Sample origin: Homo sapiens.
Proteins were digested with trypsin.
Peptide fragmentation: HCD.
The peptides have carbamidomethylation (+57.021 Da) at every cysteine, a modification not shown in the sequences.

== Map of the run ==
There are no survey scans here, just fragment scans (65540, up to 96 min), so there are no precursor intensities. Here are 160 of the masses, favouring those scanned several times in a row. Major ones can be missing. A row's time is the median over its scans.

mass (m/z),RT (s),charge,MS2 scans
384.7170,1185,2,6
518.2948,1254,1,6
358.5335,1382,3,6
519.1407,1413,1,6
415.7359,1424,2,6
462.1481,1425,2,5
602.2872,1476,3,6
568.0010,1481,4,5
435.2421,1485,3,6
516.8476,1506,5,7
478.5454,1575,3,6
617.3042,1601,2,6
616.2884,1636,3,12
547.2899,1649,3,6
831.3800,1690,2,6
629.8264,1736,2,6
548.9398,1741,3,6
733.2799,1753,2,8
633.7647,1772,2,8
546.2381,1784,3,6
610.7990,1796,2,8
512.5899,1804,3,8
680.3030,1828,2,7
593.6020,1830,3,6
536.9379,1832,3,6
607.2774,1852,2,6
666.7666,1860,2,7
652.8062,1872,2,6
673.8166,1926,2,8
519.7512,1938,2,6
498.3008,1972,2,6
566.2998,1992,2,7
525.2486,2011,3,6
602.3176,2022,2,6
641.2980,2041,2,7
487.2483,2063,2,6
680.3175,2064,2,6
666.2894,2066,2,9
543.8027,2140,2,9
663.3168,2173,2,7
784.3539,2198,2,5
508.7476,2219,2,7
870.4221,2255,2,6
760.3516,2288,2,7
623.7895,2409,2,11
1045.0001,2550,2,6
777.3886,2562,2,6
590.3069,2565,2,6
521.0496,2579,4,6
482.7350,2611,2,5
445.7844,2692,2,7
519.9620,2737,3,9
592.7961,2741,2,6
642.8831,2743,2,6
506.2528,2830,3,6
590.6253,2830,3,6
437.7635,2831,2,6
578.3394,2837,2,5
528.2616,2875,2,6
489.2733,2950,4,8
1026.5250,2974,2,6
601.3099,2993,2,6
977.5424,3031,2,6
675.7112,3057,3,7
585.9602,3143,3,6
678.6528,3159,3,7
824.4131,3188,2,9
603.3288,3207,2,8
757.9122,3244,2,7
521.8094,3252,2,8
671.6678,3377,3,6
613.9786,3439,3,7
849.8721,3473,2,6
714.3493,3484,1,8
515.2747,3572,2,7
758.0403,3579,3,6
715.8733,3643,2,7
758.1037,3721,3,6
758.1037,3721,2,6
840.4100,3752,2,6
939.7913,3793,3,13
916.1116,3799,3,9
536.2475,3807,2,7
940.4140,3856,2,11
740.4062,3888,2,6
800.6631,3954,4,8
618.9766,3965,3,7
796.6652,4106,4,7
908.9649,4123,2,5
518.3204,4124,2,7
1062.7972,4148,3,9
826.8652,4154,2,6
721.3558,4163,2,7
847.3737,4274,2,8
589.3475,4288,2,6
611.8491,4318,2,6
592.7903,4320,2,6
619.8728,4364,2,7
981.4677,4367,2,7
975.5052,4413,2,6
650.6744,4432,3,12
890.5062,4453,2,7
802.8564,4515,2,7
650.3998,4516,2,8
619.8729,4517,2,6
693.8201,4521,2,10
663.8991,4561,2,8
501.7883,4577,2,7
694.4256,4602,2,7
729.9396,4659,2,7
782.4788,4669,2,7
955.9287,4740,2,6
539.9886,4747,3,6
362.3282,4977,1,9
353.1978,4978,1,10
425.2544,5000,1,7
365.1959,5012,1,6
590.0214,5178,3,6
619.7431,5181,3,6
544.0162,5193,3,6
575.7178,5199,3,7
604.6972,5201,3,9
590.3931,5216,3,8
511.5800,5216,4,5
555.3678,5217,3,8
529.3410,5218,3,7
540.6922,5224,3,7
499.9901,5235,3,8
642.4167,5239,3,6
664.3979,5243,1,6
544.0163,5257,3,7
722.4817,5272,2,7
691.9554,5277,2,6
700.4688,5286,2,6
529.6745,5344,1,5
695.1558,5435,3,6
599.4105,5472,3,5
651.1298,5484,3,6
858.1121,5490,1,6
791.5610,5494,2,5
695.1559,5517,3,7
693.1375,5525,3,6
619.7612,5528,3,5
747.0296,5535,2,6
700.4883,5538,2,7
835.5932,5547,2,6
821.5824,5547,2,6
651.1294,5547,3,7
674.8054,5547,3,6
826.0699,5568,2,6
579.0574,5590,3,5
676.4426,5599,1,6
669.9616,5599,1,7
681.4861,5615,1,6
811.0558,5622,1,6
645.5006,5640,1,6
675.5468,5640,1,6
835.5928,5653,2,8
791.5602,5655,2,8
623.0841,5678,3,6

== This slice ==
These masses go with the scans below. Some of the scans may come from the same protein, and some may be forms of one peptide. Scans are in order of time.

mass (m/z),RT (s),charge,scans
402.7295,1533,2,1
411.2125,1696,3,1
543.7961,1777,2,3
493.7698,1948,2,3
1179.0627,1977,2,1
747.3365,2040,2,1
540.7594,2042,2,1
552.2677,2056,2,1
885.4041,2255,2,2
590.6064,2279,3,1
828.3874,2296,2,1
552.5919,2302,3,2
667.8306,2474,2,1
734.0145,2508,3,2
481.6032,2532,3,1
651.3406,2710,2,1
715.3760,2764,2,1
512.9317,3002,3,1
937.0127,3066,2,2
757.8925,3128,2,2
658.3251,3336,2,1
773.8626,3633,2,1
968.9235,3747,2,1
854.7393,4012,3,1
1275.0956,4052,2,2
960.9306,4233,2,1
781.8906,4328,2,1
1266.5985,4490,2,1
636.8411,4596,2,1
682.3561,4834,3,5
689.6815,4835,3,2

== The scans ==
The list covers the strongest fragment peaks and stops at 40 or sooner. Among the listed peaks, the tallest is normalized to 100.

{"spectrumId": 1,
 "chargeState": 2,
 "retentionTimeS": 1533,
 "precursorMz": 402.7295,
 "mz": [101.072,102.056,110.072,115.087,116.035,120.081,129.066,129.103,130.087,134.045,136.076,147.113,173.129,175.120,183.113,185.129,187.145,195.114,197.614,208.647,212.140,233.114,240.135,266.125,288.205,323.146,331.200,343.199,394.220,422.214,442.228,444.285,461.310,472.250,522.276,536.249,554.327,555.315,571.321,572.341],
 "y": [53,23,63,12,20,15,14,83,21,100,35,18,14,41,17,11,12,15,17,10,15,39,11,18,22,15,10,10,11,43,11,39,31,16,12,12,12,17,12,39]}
Rank 1: KTTLQVD 0.95
Peak assignments: 101.072: imm. Q; 116.035: y1-18; 134.045: y1; 212.140: b2-18; 233.114: y2; 331.200: b3; 343.199: TLQ internal; 394.220: prec-17^2; 444.285: b4; 554.327: b5-18; 555.315: b5-17; 572.341: b5

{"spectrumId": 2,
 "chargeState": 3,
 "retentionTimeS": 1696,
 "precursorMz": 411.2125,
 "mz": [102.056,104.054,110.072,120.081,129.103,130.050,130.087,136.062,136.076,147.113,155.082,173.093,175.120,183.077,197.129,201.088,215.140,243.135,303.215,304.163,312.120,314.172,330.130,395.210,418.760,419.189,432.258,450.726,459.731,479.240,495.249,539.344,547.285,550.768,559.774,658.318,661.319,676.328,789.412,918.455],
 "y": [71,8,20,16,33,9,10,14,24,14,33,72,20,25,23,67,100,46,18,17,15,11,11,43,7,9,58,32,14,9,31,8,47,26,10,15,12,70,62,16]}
Rank 1: LEAELEDERK 0.99
Peak assignments: 102.056: imm. E; 129.103: y1-18; 130.087: y1-17; 147.113: y1; 173.093: EA-28 internal; 183.077: EA-18 internal; 201.088: EA internal; 215.140: a2; 243.135: b2; 303.215: y2; 312.120: EAE-18 internal; 314.172: b3; 330.130: EAE internal; 395.210: y6^2; 432.258: y3; 450.726: y7-18^2; 459.731: y7^2; 495.249: y8^2; 547.285: y4; 550.768: y9-18^2; 559.774: y9^2; 658.318: y5-18; 676.328: y5; 789.412: y6; 918.455: y7

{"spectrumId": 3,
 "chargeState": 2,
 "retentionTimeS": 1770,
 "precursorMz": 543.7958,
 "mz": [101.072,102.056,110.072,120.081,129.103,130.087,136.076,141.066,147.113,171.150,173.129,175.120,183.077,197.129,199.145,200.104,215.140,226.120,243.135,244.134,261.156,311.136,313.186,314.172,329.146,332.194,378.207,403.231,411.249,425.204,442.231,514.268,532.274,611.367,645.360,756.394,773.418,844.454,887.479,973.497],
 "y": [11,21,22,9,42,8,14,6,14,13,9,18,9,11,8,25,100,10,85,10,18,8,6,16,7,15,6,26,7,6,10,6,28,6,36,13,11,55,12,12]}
Rank 1: LEAQIEAANK 0.99
Peak assignments: 101.072: imm. Q; 102.056: imm. E; 129.103: y1-18; 130.087: y1-17; 147.113: y1; 200.104: AQ internal; 215.140: a2; 243.135: b2; 261.156: y2; 311.136: EAQ-18 internal; 313.186: AQI internal; 314.172: b3; 329.146: EAQ internal; 332.194: y3; 378.207: y7-18^2; 403.231: y4; 425.204: b4-17; 442.231: b4; 514.268: y5-18; 532.274: y5; 645.360: y6; 756.394: y7-17; 773.418: y7; 844.454: y8; 973.497: y9

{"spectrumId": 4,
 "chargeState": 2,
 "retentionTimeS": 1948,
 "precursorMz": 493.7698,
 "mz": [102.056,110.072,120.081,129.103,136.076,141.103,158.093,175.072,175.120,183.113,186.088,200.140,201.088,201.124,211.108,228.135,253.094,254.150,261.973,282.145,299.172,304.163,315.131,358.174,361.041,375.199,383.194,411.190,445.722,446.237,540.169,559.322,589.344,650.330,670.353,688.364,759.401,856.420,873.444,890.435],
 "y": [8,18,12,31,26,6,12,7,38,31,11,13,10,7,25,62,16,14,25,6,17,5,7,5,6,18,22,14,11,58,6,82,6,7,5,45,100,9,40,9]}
Rank 1: LNAELAAER 0.99
Peak assignments: 102.056: imm. E; 158.093: y1-17; 175.120: y1; 186.088: NA internal; 200.140: a2; 201.088: AE internal; 211.108: b2-17; 228.135: b2; 282.145: b3-17; 299.172: b3; 304.163: y2; 315.131: NAE internal; 358.174: y3-17; 375.199: y3; 411.190: b4-17; 446.237: y4; 559.322: y5; 670.353: y6-18; 688.364: y6; 759.401: y7; 856.420: y8-17; 873.444: y8

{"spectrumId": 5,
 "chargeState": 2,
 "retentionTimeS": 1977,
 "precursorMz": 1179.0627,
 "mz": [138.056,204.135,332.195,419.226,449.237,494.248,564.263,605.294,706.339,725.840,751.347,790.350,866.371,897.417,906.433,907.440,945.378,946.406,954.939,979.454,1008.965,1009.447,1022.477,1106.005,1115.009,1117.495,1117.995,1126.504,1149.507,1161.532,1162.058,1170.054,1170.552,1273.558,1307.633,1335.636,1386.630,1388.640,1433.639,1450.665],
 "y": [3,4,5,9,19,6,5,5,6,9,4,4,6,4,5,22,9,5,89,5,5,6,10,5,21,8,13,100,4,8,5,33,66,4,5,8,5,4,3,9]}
Rank 1: RHAEQERDELADEITN[+0.9840]SASGK 0.99
Peak assignments: 204.135: y2; 449.237: y5; 494.248: b4; 564.263: y6; 725.840: b12^2; 751.347: b6; 790.350: b13^2; 897.417: b15^2; 907.440: b7; 954.939: b16^2; 1022.477: b8; 1106.005: b20^2; 1170.054: prec-18^2; 1170.552: prec-17^2; 1335.636: b11; 1433.639: b12-17; 1450.665: b12

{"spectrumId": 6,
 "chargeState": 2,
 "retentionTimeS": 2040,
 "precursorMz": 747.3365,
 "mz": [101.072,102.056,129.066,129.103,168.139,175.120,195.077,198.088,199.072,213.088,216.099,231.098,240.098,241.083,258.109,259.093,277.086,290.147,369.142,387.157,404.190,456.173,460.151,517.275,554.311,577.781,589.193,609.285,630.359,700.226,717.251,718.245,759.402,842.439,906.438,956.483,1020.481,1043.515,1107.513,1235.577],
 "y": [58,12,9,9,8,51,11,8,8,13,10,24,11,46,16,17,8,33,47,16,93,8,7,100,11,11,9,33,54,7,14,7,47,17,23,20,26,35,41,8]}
Rank 1: EEQSNM[+15.9949]ELLNDR 0.99
Peak assignments: 101.072: imm. Q; 102.056: a1; 175.120: y1; 198.088: QS-18 internal; 216.099: QS internal; 231.098: a2; 240.098: EQ-18 internal; 241.083: b2-18; 258.109: EQ internal; 259.093: b2; 277.086: M[+15.9949]E internal; 290.147: y2; 369.142: b3-18; 404.190: y3; 456.173: b4-18; 517.275: y4; 609.285: y10-18^2; 630.359: y5; 717.251: b6-18; 759.402: y6; 842.439: y7-64; 906.438: y7; 956.483: y8-64; 1020.481: y8; 1043.515: y9-64; 1107.513: y9; 1235.577: y10

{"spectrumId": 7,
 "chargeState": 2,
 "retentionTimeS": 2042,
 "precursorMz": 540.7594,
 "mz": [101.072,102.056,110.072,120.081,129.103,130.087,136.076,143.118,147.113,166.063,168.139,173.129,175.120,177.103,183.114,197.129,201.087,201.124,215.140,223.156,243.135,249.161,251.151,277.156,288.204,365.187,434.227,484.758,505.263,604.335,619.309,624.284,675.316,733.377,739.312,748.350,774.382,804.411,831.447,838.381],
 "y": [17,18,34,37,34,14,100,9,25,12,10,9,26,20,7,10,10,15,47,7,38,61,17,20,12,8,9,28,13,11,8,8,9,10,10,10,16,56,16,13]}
Rank 1: LEVN[+0.9840]MQAM[+15.9949]K 0.95; else LEVN[+0.9840]M[+15.9949]QAMK 0.05
These differ only in where the modification sits.
Peak assignments for the first candidate: 101.072: imm. Q; 102.056: imm. E; 129.103: y1-18; 130.087: y1-17; 147.113: y1; 215.140: a2; 243.135: b2; 365.187: y3; 624.284: y5; 675.316: y6-64; 739.312: y6; 774.382: y7-64; 838.381: y7

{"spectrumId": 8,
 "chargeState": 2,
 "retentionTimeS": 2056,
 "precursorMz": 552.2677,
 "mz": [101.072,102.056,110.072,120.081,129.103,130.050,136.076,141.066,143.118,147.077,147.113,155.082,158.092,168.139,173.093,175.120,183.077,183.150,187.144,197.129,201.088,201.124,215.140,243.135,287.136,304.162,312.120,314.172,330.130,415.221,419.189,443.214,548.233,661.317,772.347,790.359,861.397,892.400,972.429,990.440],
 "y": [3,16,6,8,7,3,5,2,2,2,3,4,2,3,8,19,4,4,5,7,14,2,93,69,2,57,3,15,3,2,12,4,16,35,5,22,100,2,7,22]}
Against scan 2, this peptide measures about 128.09 Da lighter. Shared peaks include scan 2's b2 and b3. Shifted by that mass: scan 2's y2 to 175.120 (y1 here), y3 to 304.162 (y2 here), y4 to 419.189 (y3 here), y5 to 548.233 (y4 here), y6 to 661.317 (y5 here).
Rank 1: LEAELEDER 0.99
Peak assignments: 102.056: imm. E; 158.092: y1-17; 173.093: EA-28 internal; 175.120: y1; 183.077: EA-18 internal; 201.088: EA internal; 215.140: a2; 243.135: b2; 287.136: y2-17; 304.162: y2; 312.120: EAE-18 internal; 314.172: b3; 330.130: EAE internal; 415.221: a4; 419.189: y3; 443.214: b4; 548.233: y4; 661.317: y5; 772.347: y6-18; 790.359: y6; 861.397: y7; 972.429: y8-18; 990.440: y8

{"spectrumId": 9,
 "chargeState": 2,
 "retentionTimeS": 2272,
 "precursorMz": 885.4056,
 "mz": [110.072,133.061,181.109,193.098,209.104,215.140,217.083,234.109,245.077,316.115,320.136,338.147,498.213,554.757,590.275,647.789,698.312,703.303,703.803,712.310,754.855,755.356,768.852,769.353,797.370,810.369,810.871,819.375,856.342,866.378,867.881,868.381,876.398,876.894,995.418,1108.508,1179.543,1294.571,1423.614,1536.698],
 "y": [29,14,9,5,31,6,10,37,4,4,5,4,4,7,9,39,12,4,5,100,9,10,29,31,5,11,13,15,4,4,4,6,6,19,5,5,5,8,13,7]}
Rank 1: HAEQERDELADEITN 0.99
Peak assignments: 110.072: imm. H; 133.061: y1; 181.109: a2; 209.104: b2; 215.140: IT internal; 217.083: y2-17; 234.109: y2; 245.077: DE internal; 316.115: ADE internal; 320.136: b3-18; 338.147: b3; 498.213: b8^2; 554.757: b9^2; 590.275: b10^2; 647.789: b11^2; 703.303: b12-18^2; 703.803: b12-17^2; 712.310: b12^2; 768.852: b13^2; 769.353: b13^2 13C; 810.369: b14-18^2; 810.871: b14-18^2 13C; 819.375: b14^2; 866.378: b7; 876.398: prec-18^2; 876.894: prec-17^2; 995.418: b8; 1108.508: b9; 1179.543: b10; 1294.571: b11; 1423.614: b12; 1536.698: b13

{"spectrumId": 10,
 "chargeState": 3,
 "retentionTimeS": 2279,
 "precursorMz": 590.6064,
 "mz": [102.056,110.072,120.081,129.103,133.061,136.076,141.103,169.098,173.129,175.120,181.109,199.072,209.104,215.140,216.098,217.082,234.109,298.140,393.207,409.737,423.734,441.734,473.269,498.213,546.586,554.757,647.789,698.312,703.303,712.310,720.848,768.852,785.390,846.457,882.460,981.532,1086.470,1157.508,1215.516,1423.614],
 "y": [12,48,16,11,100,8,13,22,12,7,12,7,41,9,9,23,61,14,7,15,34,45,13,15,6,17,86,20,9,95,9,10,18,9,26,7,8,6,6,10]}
Same neutral mass as scan 9, at another charge and at about the same time. Shared peaks include scan 9's b8^2, b9^2, b11^2, b12, b12^2, b13^2, y1 and y2.
Rank 1: HAEQERDELADEITN 0.99
Peak assignments: 102.056: imm. E; 110.072: imm. H; 133.061: y1; 181.109: a2; 209.104: b2; 215.140: IT internal; 216.098: y2-18; 217.082: y2-17; 234.109: y2; 498.213: b8^2; 554.757: b9^2; 647.789: b11^2; 703.303: b12-18^2; 712.310: b12^2; 768.852: b13^2; 1423.614: b12

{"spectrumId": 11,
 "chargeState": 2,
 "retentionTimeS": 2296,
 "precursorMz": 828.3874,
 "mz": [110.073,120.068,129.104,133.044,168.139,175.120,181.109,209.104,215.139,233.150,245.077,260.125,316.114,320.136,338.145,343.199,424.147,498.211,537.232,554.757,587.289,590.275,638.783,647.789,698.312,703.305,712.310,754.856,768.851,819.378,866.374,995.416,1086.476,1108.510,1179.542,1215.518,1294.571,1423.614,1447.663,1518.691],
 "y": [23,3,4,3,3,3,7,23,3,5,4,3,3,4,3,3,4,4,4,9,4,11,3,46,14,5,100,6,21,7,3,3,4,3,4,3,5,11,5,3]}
Against scan 9, the neutral mass is about 114.04 Da lighter. The peaks in common include that scan's b9^2, b10, b10^2, b11, b11^2, b12, b12^2 and b13^2. Shifted by that mass: that scan's y2 to 120.068 (y1 here).
Rank 1: HAEQERDELADEIT 0.99
Peak assignments: 110.073: imm. H; 120.068: y1; 181.109: a2; 209.104: b2; 215.139: y2-18; 233.150: y2; 245.077: DE internal; 316.114: ADE internal; 320.136: b3-18; 338.145: b3; 498.211: b8^2; 554.757: b9^2; 590.275: b10^2; 638.783: b11-18^2; 647.789: b11^2; 703.305: b12-18^2; 712.310: b12^2; 768.851: b13^2; 819.378: prec-18^2; 866.374: b7; 995.416: b8; 1108.510: b9; 1179.542: b10; 1294.571: b11; 1423.614: b12; 1447.663: y12; 1518.691: y13

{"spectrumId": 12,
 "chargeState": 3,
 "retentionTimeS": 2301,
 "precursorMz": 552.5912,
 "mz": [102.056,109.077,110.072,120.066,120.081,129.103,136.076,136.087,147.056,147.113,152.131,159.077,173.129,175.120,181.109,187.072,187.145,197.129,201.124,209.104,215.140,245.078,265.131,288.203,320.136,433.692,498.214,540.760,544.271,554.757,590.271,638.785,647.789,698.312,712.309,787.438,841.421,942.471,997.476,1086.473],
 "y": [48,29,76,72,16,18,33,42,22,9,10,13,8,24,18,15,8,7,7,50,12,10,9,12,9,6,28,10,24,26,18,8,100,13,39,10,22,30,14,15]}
Same neutral mass as scan 11, in a different charge state and at about the same time. Shared peaks include that scan's b2, b8^2, b9^2, b10^2, b11^2, b12^2 and y1.
Rank 1: HAEQERDELADEIT 0.99
Peak assignments: 102.056: y1-18; 110.072: imm. H; 120.066: y1; 159.077: AD-28 internal; 181.109: a2; 187.072: AD internal; 209.104: b2; 215.140: y2-18; 245.078: DE internal; 320.136: b3-18; 433.692: b7^2; 498.214: b8^2; 554.757: b9^2; 590.271: b10^2; 638.785: b11-18^2; 647.789: b11^2; 712.309: b12^2

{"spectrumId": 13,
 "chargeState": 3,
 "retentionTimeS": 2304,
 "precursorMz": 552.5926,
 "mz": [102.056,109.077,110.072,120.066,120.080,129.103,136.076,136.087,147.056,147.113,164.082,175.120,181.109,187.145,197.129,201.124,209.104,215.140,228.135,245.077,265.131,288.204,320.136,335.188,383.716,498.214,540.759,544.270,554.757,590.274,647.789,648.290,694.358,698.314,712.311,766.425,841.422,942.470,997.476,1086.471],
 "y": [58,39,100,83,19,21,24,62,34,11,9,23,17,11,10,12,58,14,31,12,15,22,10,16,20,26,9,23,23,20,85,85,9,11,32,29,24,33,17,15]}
The same precursor as scan 12 and at about the same time. Recurring here: scan 12's b2, b8^2, b9^2, b10^2, b11^2, b12^2 and y1.
Rank 1: HAEQERDELADEIT 0.99
Peak assignments: 102.056: y1-18; 110.072: imm. H; 120.066: y1; 181.109: a2; 209.104: b2; 215.140: y2-18; 245.077: DE internal; 320.136: b3-18; 498.214: b8^2; 554.757: b9^2; 590.274: b10^2; 647.789: b11^2; 648.290: b11^2 13C; 712.311: b12^2

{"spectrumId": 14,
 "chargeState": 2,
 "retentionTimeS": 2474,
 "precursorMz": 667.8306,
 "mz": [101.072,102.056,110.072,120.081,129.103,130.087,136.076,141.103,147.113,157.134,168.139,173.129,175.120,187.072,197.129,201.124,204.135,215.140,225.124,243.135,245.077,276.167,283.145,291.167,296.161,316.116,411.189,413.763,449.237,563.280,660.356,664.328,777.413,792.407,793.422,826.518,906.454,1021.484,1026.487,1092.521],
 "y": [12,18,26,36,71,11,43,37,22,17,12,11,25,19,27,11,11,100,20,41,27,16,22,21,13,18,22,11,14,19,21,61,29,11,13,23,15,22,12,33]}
Rank 1: ELADEITNSASGK 0.99
Peak assignments: 102.056: a1; 129.103: y1-18; 130.087: y1-17; 147.113: y1; 187.072: AD internal; 204.135: y2; 215.140: a2; 225.124: b2-18; 243.135: b2; 245.077: DE internal; 291.167: y3; 296.161: b3-18; 316.116: ADE internal; 411.189: b4-18; 449.237: y5; 563.280: y6; 664.328: y7; 777.413: y8; 906.454: y9; 1021.484: y10; 1092.521: y11

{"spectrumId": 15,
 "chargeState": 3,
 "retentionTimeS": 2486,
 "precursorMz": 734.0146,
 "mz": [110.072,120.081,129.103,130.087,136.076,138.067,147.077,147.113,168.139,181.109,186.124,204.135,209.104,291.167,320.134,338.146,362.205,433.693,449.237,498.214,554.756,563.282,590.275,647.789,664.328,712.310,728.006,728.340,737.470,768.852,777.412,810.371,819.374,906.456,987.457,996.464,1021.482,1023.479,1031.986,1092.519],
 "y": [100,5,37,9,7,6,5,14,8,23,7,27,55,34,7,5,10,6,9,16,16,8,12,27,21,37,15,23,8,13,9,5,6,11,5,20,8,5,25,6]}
Against scan 10, the neutral mass is about 430.22 Da heavier. Recurring here: scan 10's b2, b8^2, b9^2, b11^2, b12^2 and b13^2. Moved by the same mass: scan 10's y1 to 563.282 (y6 here), y2 to 664.328 (y7 here).
Rank 1: HAEQERDELADEITNSASGK 0.99
Peak assignments: 110.072: imm. H; 129.103: y1-18; 130.087: y1-17; 147.113: y1; 181.109: a2; 186.124: y2-18; 204.135: y2; 209.104: b2; 291.167: y3; 320.134: b3-18; 338.146: b3; 362.205: y4; 433.693: b7^2; 449.237: y5; 498.214: b8^2; 554.756: b9^2; 563.282: y6; 590.275: b10^2; 647.789: b11^2; 664.328: y7; 712.310: b12^2; 728.006: prec-18^3; 728.340: prec-17^3; 768.852: b13^2; 777.412: y8; 810.371: b14-18^2; 819.374: b14^2; 906.456: y9; 987.457: y18-18^2; 996.464: y18^2; 1021.482: y10; 1023.479: y19-17^2; 1031.986: y19^2; 1092.519: y11

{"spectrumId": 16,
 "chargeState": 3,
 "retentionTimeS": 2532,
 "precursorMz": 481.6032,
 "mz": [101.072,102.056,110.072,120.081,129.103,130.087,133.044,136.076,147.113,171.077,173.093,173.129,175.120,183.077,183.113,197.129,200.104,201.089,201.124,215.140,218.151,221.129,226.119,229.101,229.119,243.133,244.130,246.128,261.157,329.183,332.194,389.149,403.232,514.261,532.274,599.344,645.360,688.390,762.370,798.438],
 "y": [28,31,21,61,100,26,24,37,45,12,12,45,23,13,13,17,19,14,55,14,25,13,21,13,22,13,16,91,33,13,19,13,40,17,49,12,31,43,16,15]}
Against scan 3, the neutral mass is about 356.21 Da heavier. Shared peaks include that scan's y1, y2, y3, y4, y5 and y6. Shifted by that mass: scan 3's b2 to 599.344 (b5 here), b4 to 798.438 (b7 here).
Rank 1: LKDLEAQIEAANK 0.99
Peak assignments: 101.072: imm. Q; 102.056: imm. E; 129.103: y1-18; 130.087: y1-17; 147.113: y1; 244.130: y2-17; 261.157: y2; 332.194: y3; 403.232: y4; 514.261: y5-18; 532.274: y5; 599.344: b5; 645.360: y6; 798.438: b7

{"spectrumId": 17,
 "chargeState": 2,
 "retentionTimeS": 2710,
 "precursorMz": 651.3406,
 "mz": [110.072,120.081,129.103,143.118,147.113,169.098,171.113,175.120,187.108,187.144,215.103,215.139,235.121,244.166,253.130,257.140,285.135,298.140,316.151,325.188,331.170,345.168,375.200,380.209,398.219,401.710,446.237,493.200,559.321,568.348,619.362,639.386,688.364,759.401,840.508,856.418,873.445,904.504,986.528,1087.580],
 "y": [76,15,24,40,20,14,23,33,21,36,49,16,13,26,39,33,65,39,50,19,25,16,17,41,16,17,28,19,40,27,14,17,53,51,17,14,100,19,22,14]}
Against scan 4, this peptide measures about 315.14 Da heavier. Shared peaks include that scan's y1, y3, y4, y5, y6, y7 and y8.
Rank 1: VDTLNAELAAER 0.99
Peak assignments: 175.120: y1; 187.108: a2; 187.144: TL-28 internal; 215.103: b2; 215.139: TL internal; 298.140: b3-18; 316.151: b3; 375.200: y3; 446.237: y4; 559.321: y5; 688.364: y6; 759.401: y7; 856.418: y8-17; 873.445: y8; 986.528: y9; 1087.580: y10

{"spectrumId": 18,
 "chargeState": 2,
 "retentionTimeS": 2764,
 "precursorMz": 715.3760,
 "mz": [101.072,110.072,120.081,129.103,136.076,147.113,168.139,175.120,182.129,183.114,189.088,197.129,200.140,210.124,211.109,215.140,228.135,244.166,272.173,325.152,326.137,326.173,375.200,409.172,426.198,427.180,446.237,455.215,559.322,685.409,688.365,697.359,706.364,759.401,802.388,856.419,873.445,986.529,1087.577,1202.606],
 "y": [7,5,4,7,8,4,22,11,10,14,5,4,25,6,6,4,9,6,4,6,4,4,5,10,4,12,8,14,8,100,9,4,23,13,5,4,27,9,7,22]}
Against scan 17, this peptide measures about 128.07 Da heavier. Shared peaks include that scan's y3, y4, y5, y6, y7, y8, y9 and y10.
Rank 1: QVDTLNAELAAER 0.99
Peak assignments: 101.072: a1; 175.120: y1; 197.129: TL-18 internal; 200.140: a2; 210.124: b2-18; 211.109: b2-17; 215.140: TL internal; 228.135: b2; 325.152: b3-18; 326.137: b3-17; 375.200: y3; 426.198: b4-18; 427.180: b4-17; 446.237: y4; 559.322: y5; 688.365: y6; 706.364: prec-18^2; 759.401: y7; 856.419: y8-17; 873.445: y8; 986.529: y9; 1087.577: y10; 1202.606: y11

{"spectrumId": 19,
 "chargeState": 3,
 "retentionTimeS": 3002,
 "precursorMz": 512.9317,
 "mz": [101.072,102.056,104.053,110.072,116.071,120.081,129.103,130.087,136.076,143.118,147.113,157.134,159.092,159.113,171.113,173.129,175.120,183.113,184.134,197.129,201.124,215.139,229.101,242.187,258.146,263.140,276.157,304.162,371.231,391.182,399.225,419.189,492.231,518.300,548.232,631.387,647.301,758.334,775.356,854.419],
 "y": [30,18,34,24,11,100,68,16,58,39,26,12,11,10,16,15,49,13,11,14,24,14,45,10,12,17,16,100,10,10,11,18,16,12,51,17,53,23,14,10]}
Rank 1: LKEIFMQVEDER 0.98
Peak assignments: 101.072: imm. Q; 102.056: imm. E; 104.053: imm. M; 120.081: imm. F; 175.120: y1; 242.187: b2; 258.146: KE internal; 304.162: y2; 371.231: b3; 419.189: y3; 518.300: KEIF internal; 548.232: y4; 631.387: b5; 647.301: y5; 758.334: y6-17; 775.356: y6

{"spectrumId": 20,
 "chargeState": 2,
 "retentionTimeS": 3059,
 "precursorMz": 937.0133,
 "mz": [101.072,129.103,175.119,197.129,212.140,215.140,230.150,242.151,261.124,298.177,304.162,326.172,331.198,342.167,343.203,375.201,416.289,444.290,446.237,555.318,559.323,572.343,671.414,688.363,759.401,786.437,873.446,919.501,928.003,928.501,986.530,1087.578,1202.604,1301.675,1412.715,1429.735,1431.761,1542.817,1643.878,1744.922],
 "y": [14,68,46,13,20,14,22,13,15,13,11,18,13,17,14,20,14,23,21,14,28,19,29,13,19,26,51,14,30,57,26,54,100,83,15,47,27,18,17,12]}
Against scan 18, the neutral mass is about 443.27 Da heavier. Recurring here: scan 18's y4, y5, y6, y7, y8, y9, y10 and y11. Moved by the same mass: scan 18's b2 to 671.414 (b6 here).
Rank 1: KTTLQVDTLNAELAAER 0.99
Peak assignments: 101.072: imm. Q; 175.119: y1; 197.129: TL-18 internal; 212.140: b2-18; 215.140: TL internal; 230.150: b2; 242.151: LQ internal; 304.162: y2; 331.198: b3; 375.201: y3; 446.237: y4; 555.318: b5-17; 559.323: y5; 572.343: b5; 671.414: b6; 688.363: y6; 759.401: y7; 786.437: b7; 873.446: y8; 928.003: prec-18^2; 928.501: prec-17^2; 986.530: y9; 1087.578: y10; 1202.604: y11; 1301.675: y12; 1412.715: y13-17; 1429.735: y13; 1542.817: y14; 1643.878: y15; 1744.922: y16

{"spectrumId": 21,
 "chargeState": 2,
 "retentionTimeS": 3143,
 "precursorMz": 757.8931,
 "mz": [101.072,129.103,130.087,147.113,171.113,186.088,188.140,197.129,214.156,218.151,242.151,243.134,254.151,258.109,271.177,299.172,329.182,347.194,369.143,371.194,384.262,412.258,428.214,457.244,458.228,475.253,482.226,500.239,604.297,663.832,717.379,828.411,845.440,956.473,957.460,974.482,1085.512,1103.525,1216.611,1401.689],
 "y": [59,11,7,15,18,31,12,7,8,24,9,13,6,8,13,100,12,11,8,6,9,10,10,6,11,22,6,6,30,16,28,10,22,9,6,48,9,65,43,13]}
Rank 1: IGQLEEQLEQEAK 0.99
Peak assignments: 101.072: imm. Q; 129.103: y1-18; 130.087: y1-17; 147.113: y1; 171.113: b2; 186.088: GQ internal; 214.156: QL-28 internal; 218.151: y2; 242.151: QL internal; 243.134: LE internal; 258.109: EQ internal; 271.177: a3; 299.172: b3; 329.182: y3-18; 347.194: y3; 371.194: QLE internal; 384.262: a4; 412.258: b4; 428.214: GQLE internal; 457.244: y4-18; 458.228: y4-17; 475.253: y4; 500.239: QLEE internal; 604.297: y5; 663.832: y11-18^2; 717.379: y6; 828.411: y7-17; 845.440: y7; 956.473: y8-18; 957.460: y8-17; 974.482: y8; 1085.512: y9-18; 1103.525: y9; 1216.611: y10; 1401.689: y12

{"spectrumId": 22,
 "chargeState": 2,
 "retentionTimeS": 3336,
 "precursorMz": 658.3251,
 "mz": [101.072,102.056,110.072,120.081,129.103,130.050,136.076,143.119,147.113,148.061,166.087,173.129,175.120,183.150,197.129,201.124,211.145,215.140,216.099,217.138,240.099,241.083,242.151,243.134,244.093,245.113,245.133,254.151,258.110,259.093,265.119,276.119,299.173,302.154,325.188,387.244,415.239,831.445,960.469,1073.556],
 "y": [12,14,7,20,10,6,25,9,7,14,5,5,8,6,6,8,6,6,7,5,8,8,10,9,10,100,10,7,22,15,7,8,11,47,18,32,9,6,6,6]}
Relative to scan 21, this peptide measures about 199.14 Da lighter. The peaks in common include that scan's b3. Shifted by that mass: that scan's y3 to 148.061 (y1 here), y4 to 276.119 (y2 here).
Rank 1: IGQLEEQLEQE 0.75
Peak assignments: 101.072: imm. Q; 102.056: imm. E; 130.050: y1-18; 143.119: a2; 148.061: y1; 258.110: y2-18; 259.093: y2-17; 276.119: y2; 299.173: b3

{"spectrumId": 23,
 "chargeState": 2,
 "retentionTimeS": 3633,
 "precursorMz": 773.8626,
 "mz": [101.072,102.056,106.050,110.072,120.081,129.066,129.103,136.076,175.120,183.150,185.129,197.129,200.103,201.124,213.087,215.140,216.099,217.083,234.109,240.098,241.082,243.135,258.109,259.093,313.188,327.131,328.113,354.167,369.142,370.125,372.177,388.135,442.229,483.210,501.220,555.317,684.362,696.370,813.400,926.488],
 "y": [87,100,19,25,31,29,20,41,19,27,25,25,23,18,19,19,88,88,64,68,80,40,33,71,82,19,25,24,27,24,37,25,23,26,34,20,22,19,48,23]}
Rank 1: IAQLEEELEEEQS 0.99
Peak assignments: 101.072: imm. Q; 102.056: imm. E; 106.050: y1; 185.129: b2; 216.099: y2-18; 217.083: y2-17; 234.109: y2; 313.188: b3; 354.167: LEE-18 internal; 370.125: EEE-18 internal; 372.177: LEE internal; 388.135: EEE internal; 442.229: AQLE internal; 501.220: LEEE internal; 555.317: b5; 684.362: b6; 813.400: b7; 926.488: b8

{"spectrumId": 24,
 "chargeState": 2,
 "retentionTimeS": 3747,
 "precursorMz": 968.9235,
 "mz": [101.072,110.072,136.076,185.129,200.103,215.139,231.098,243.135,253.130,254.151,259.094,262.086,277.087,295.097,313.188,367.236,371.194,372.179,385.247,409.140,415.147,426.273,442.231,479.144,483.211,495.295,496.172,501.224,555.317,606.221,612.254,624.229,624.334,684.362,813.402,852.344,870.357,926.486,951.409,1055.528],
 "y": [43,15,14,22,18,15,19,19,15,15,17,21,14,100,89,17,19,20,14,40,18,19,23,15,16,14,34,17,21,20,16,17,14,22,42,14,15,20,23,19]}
Compared with scan 23, this peptide measures about 390.12 Da heavier. Recurring here: that scan's b2, b3, b5, b6, b7 and b8. Shifted by that mass: scan 23's y1 to 496.172 (y4 here), y2 to 624.229 (y5 here).
Rank 1: IAQLEEELEEEQSNM[+15.9949]E 0.99
Peak assignments: 101.072: imm. Q; 185.129: b2; 200.103: AQ internal; 215.139: LE-28 internal; 231.098: y2-64; 243.135: LE internal; 259.094: EE internal; 262.086: NM[+15.9949] internal; 277.087: y2-18; 295.097: y2; 313.188: b3; 371.194: QLE internal; 372.179: LEE internal; 409.140: y3; 426.273: b4; 442.231: AQLE internal; 479.144: y4-17; 496.172: y4; 501.224: LEEE internal; 555.317: b5; 606.221: y5-18; 624.229: y5; 684.362: b6; 813.402: b7; 926.486: b8; 1055.528: b9

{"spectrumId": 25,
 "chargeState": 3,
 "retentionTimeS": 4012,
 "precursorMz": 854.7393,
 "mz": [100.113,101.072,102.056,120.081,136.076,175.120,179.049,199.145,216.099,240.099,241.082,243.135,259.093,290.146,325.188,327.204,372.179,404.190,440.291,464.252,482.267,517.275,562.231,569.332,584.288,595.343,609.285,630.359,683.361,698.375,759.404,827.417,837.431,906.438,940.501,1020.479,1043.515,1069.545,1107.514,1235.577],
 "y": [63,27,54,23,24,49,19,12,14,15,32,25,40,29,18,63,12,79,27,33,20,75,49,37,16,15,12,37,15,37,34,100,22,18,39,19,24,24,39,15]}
Rank 1: not identified

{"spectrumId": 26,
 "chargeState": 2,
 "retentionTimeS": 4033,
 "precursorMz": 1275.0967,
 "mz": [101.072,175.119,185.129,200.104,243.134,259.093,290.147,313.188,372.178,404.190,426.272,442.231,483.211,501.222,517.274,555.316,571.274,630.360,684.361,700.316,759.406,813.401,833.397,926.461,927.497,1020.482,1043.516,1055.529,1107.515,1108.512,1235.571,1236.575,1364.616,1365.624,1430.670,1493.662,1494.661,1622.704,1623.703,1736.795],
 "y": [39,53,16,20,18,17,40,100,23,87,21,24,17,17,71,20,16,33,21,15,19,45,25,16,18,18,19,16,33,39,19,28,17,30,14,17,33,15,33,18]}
Rank 1: IAQLEEELEEEQSNM[+15.9949]ELLNDR with an M+1 precursor 0.90
Peak assignments: 101.072: imm. Q; 175.119: y1; 185.129: b2; 200.104: AQ internal; 243.134: LE internal; 259.093: EE internal; 290.147: y2; 313.188: b3; 372.178: LEE internal; 404.190: y3; 426.272: b4; 442.231: AQLE internal; 501.222: LEEE internal; 517.274: y4; 555.316: b5; 630.360: y5; 684.361: b6; 759.406: y6; 813.401: b7; 1020.482: y8; 1043.516: y9-64; 1055.529: b9; 1107.515: y9; 1108.512: y9 13C; 1235.571: y10; 1236.575: y10 13C; 1364.616: y11; 1365.624: y11 13C; 1493.662: y12; 1494.661: y12 13C; 1622.704: y13; 1623.703: y13 13C

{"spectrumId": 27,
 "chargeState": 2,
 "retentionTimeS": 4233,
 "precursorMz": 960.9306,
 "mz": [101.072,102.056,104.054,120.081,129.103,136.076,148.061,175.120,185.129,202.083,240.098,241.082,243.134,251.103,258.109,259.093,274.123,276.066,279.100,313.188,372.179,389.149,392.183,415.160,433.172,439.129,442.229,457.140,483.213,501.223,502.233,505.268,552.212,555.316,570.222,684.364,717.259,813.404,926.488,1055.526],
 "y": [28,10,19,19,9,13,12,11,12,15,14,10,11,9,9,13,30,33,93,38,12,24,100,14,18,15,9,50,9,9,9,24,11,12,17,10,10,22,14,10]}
Relative to scan 24, this peptide measures about 15.99 Da lighter. Shared peaks include that scan's b2, b3, b5, b6, b7, b8 and b9.
Rank 1: IAQLEEELEEEQSNME 0.99
Peak assignments: 101.072: imm. Q; 102.056: imm. E; 104.054: imm. M; 148.061: y1; 185.129: b2; 279.100: y2; 313.188: b3; 372.179: LEE internal; 442.229: AQLE internal; 501.223: LEEE internal; 555.316: b5; 684.364: b6; 813.404: b7; 926.488: b8; 1055.526: b9

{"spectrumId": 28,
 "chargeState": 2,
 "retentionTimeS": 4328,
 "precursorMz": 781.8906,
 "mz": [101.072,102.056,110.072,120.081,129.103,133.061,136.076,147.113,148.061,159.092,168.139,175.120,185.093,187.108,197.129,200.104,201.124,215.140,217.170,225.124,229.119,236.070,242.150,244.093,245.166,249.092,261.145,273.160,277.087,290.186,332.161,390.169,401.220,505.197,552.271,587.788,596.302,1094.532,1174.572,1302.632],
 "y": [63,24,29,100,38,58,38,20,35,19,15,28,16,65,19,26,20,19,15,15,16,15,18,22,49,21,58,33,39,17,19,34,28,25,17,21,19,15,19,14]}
Rank 1: M[+15.9949]EIDLKDLEAQIE 0.99
Peak assignments: 101.072: imm. Q; 102.056: imm. E; 148.061: y1; 249.092: a2; 261.145: y2; 277.087: b2; 390.169: b3; 505.197: b4; 552.271: b9^2; 587.788: b10^2; 1174.572: b10; 1302.632: b11

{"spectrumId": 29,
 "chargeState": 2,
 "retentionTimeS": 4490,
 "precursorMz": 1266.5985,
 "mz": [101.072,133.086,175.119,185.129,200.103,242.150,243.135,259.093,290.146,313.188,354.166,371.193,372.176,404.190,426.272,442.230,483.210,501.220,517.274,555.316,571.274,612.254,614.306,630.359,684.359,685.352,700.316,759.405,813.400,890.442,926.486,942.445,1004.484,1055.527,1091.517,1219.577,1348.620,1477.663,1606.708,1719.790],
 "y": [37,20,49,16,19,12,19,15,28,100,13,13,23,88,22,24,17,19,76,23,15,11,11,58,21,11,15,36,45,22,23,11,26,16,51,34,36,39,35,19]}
Relative to scan 27, this peptide measures about 611.34 Da heavier. Shared peaks include that scan's b2, b3, b5, b6, b7, b8 and b9. Shifted by that mass: that scan's y1 to 759.405 (y6 here), y2 to 890.442 (y7 here).
Rank 1: IAQLEEELEEEQSNMELLNDR 0.99
Peak assignments: 101.072: imm. Q; 175.119: y1; 185.129: b2; 200.103: AQ internal; 242.150: QL internal; 243.135: LE internal; 259.093: EE internal; 290.146: y2; 313.188: b3; 354.166: LEE-18 internal; 371.193: QLE internal; 372.176: LEE internal; 404.190: y3; 426.272: b4; 442.230: AQLE internal; 501.220: LEEE internal; 517.274: y4; 555.316: b5; 630.359: y5; 684.359: b6; 759.405: y6; 813.400: b7; 890.442: y7; 926.486: b8; 1004.484: y8; 1055.527: b9; 1091.517: y9; 1219.577: y10; 1348.620: y11; 1477.663: y12; 1606.708: y13; 1719.790: y14

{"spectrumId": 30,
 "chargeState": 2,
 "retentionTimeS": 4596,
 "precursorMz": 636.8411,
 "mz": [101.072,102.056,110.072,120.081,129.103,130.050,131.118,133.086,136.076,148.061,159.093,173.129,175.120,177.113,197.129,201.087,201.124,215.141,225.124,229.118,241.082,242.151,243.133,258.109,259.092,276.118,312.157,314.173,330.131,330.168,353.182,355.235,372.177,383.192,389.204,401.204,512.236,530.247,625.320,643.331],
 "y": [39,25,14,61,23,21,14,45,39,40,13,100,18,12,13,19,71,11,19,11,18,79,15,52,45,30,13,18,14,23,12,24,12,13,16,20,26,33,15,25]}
Rank 1: SLEAEILQLQE 0.99
Peak assignments: 101.072: imm. Q; 102.056: imm. E; 130.050: y1-18; 148.061: y1; 173.129: a2; 201.087: EA internal; 201.124: b2; 215.141: LE-28 internal; 225.124: LE-18 internal; 242.151: LQ internal; 243.133: LE internal; 258.109: y2-18; 259.092: y2-17; 276.118: y2; 312.157: b3-18; 314.173: LEA internal; 330.131: EAE internal; 330.168: b3; 355.235: ILQ internal; 372.177: y3-17; 383.192: b4-18; 389.204: y3; 401.204: b4; 512.236: b5-18; 530.247: b5; 625.320: b6-18; 643.331: b6

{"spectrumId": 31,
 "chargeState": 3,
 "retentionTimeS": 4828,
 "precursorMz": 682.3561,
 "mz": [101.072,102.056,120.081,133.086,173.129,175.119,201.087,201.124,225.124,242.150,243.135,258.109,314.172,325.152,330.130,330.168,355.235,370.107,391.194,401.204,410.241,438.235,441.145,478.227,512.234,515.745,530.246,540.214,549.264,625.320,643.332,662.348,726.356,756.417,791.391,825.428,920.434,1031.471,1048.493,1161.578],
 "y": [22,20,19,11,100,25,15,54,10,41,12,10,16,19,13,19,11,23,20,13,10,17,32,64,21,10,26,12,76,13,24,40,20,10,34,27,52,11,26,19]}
Relative to scan 30, the neutral mass is about 772.38 Da heavier. The peaks in common include that scan's b2, b3, b4, b5 and b6. Shifted by that mass: that scan's y1 to 920.434 (y8 here), y2 to 1048.493 (y9 here), y3 to 1161.578 (y10 here).
Rank 1: SLEAEILQLQEELASSER 0.99
Peak assignments: 101.072: imm. Q; 102.056: imm. E; 173.129: a2; 175.119: y1; 201.087: EA internal; 201.124: b2; 225.124: LE-18 internal; 242.150: LQ internal; 243.135: LE internal; 258.109: QE internal; 314.172: LEA internal; 330.130: EAE internal; 330.168: b3; 355.235: ILQ internal; 391.194: y3; 401.204: b4; 478.227: y4; 512.234: b5-18; 515.745: y9-18^2; 530.246: b5; 549.264: y5; 625.320: b6-18; 643.332: b6; 662.348: y6; 756.417: b7; 791.391: y7; 920.434: y8; 1031.471: y9-17; 1048.493: y9; 1161.578: y10

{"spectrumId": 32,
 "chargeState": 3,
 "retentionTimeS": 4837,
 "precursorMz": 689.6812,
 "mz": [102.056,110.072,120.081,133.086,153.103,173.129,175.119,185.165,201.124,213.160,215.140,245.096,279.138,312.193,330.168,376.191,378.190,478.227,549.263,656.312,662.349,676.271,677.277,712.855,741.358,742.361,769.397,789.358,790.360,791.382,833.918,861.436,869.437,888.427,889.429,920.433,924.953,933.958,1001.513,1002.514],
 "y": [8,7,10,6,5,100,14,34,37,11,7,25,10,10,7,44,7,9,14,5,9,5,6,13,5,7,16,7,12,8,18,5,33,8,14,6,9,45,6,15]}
Rank 1: no reliable match

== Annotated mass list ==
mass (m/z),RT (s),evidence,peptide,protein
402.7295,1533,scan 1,KTTLQVD,MYH10
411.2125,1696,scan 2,LEAELEDERK,MYH10
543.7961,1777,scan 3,LEAQIEAANK,MYH10
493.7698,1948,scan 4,LNAELAAER,MYH10
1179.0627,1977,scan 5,RHAEQERDELADEITN[+0.9840]SASGK,MYH10
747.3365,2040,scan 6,EEQSNM[+15.9949]ELLNDR,MYH10
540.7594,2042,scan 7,LEVN[+0.9840]MQAM[+15.9949]K (site uncertain),MYH10
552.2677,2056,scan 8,LEAELEDER,MYH10
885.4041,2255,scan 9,HAEQERDELADEITN,MYH10
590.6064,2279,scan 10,HAEQERDELADEITN,MYH10
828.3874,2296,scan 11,HAEQERDELADEIT,MYH10
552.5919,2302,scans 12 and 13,HAEQERDELADEIT,MYH10
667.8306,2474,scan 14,ELADEITNSASGK,MYH10
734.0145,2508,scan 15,HAEQERDELADEITNSASGK,MYH10
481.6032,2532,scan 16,LKDLEAQIEAANK,MYH10
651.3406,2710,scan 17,VDTLNAELAAER,MYH10
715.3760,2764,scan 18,QVDTLNAELAAER,MYH10
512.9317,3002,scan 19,LKEIFMQVEDER,MYH10
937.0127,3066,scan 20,KTTLQVDTLNAELAAER,MYH10
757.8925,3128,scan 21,IGQLEEQLEQEAK,MYH10
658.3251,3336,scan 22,IGQLEEQLEQE (uncertain),"MYH10, if the peptide is right"
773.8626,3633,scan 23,IAQLEEELEEEQS,MYH10
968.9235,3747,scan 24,IAQLEEELEEEQSNM[+15.9949]E,MYH10
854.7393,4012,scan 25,unknown,-
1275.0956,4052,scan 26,IAQLEEELEEEQSNM[+15.9949]ELLNDR with an M+1 precursor,MYH10
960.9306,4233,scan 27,IAQLEEELEEEQSNME,MYH10
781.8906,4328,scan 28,M[+15.9949]EIDLKDLEAQIE,MYH10
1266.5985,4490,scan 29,IAQLEEELEEEQSNMELLNDR,MYH10
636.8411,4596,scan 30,SLEAEILQLQE,MYH10
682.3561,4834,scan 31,SLEAEILQLQEELASSER,MYH10
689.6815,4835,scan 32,unknown,-

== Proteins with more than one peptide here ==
- Scans 1, 2, 3, 4, 5, 6, 7, 8, 9, 10, 11, 12, 13, 14, 15, 16, 17, 18, 19, 20, 21, 23, 24, 26, 27, 28, 29, 30 and 31: 24 peptides of Myosin-10 (MYH10, P35580). These scans cover residues 1565-1573, 1601-1610, 1622-1638, 1684-1701, 1704-1724, 1738-1758, 1761-1777, 1823-1835 and 1851-1862 of its 1976 residues. Scan 22 may belong here too.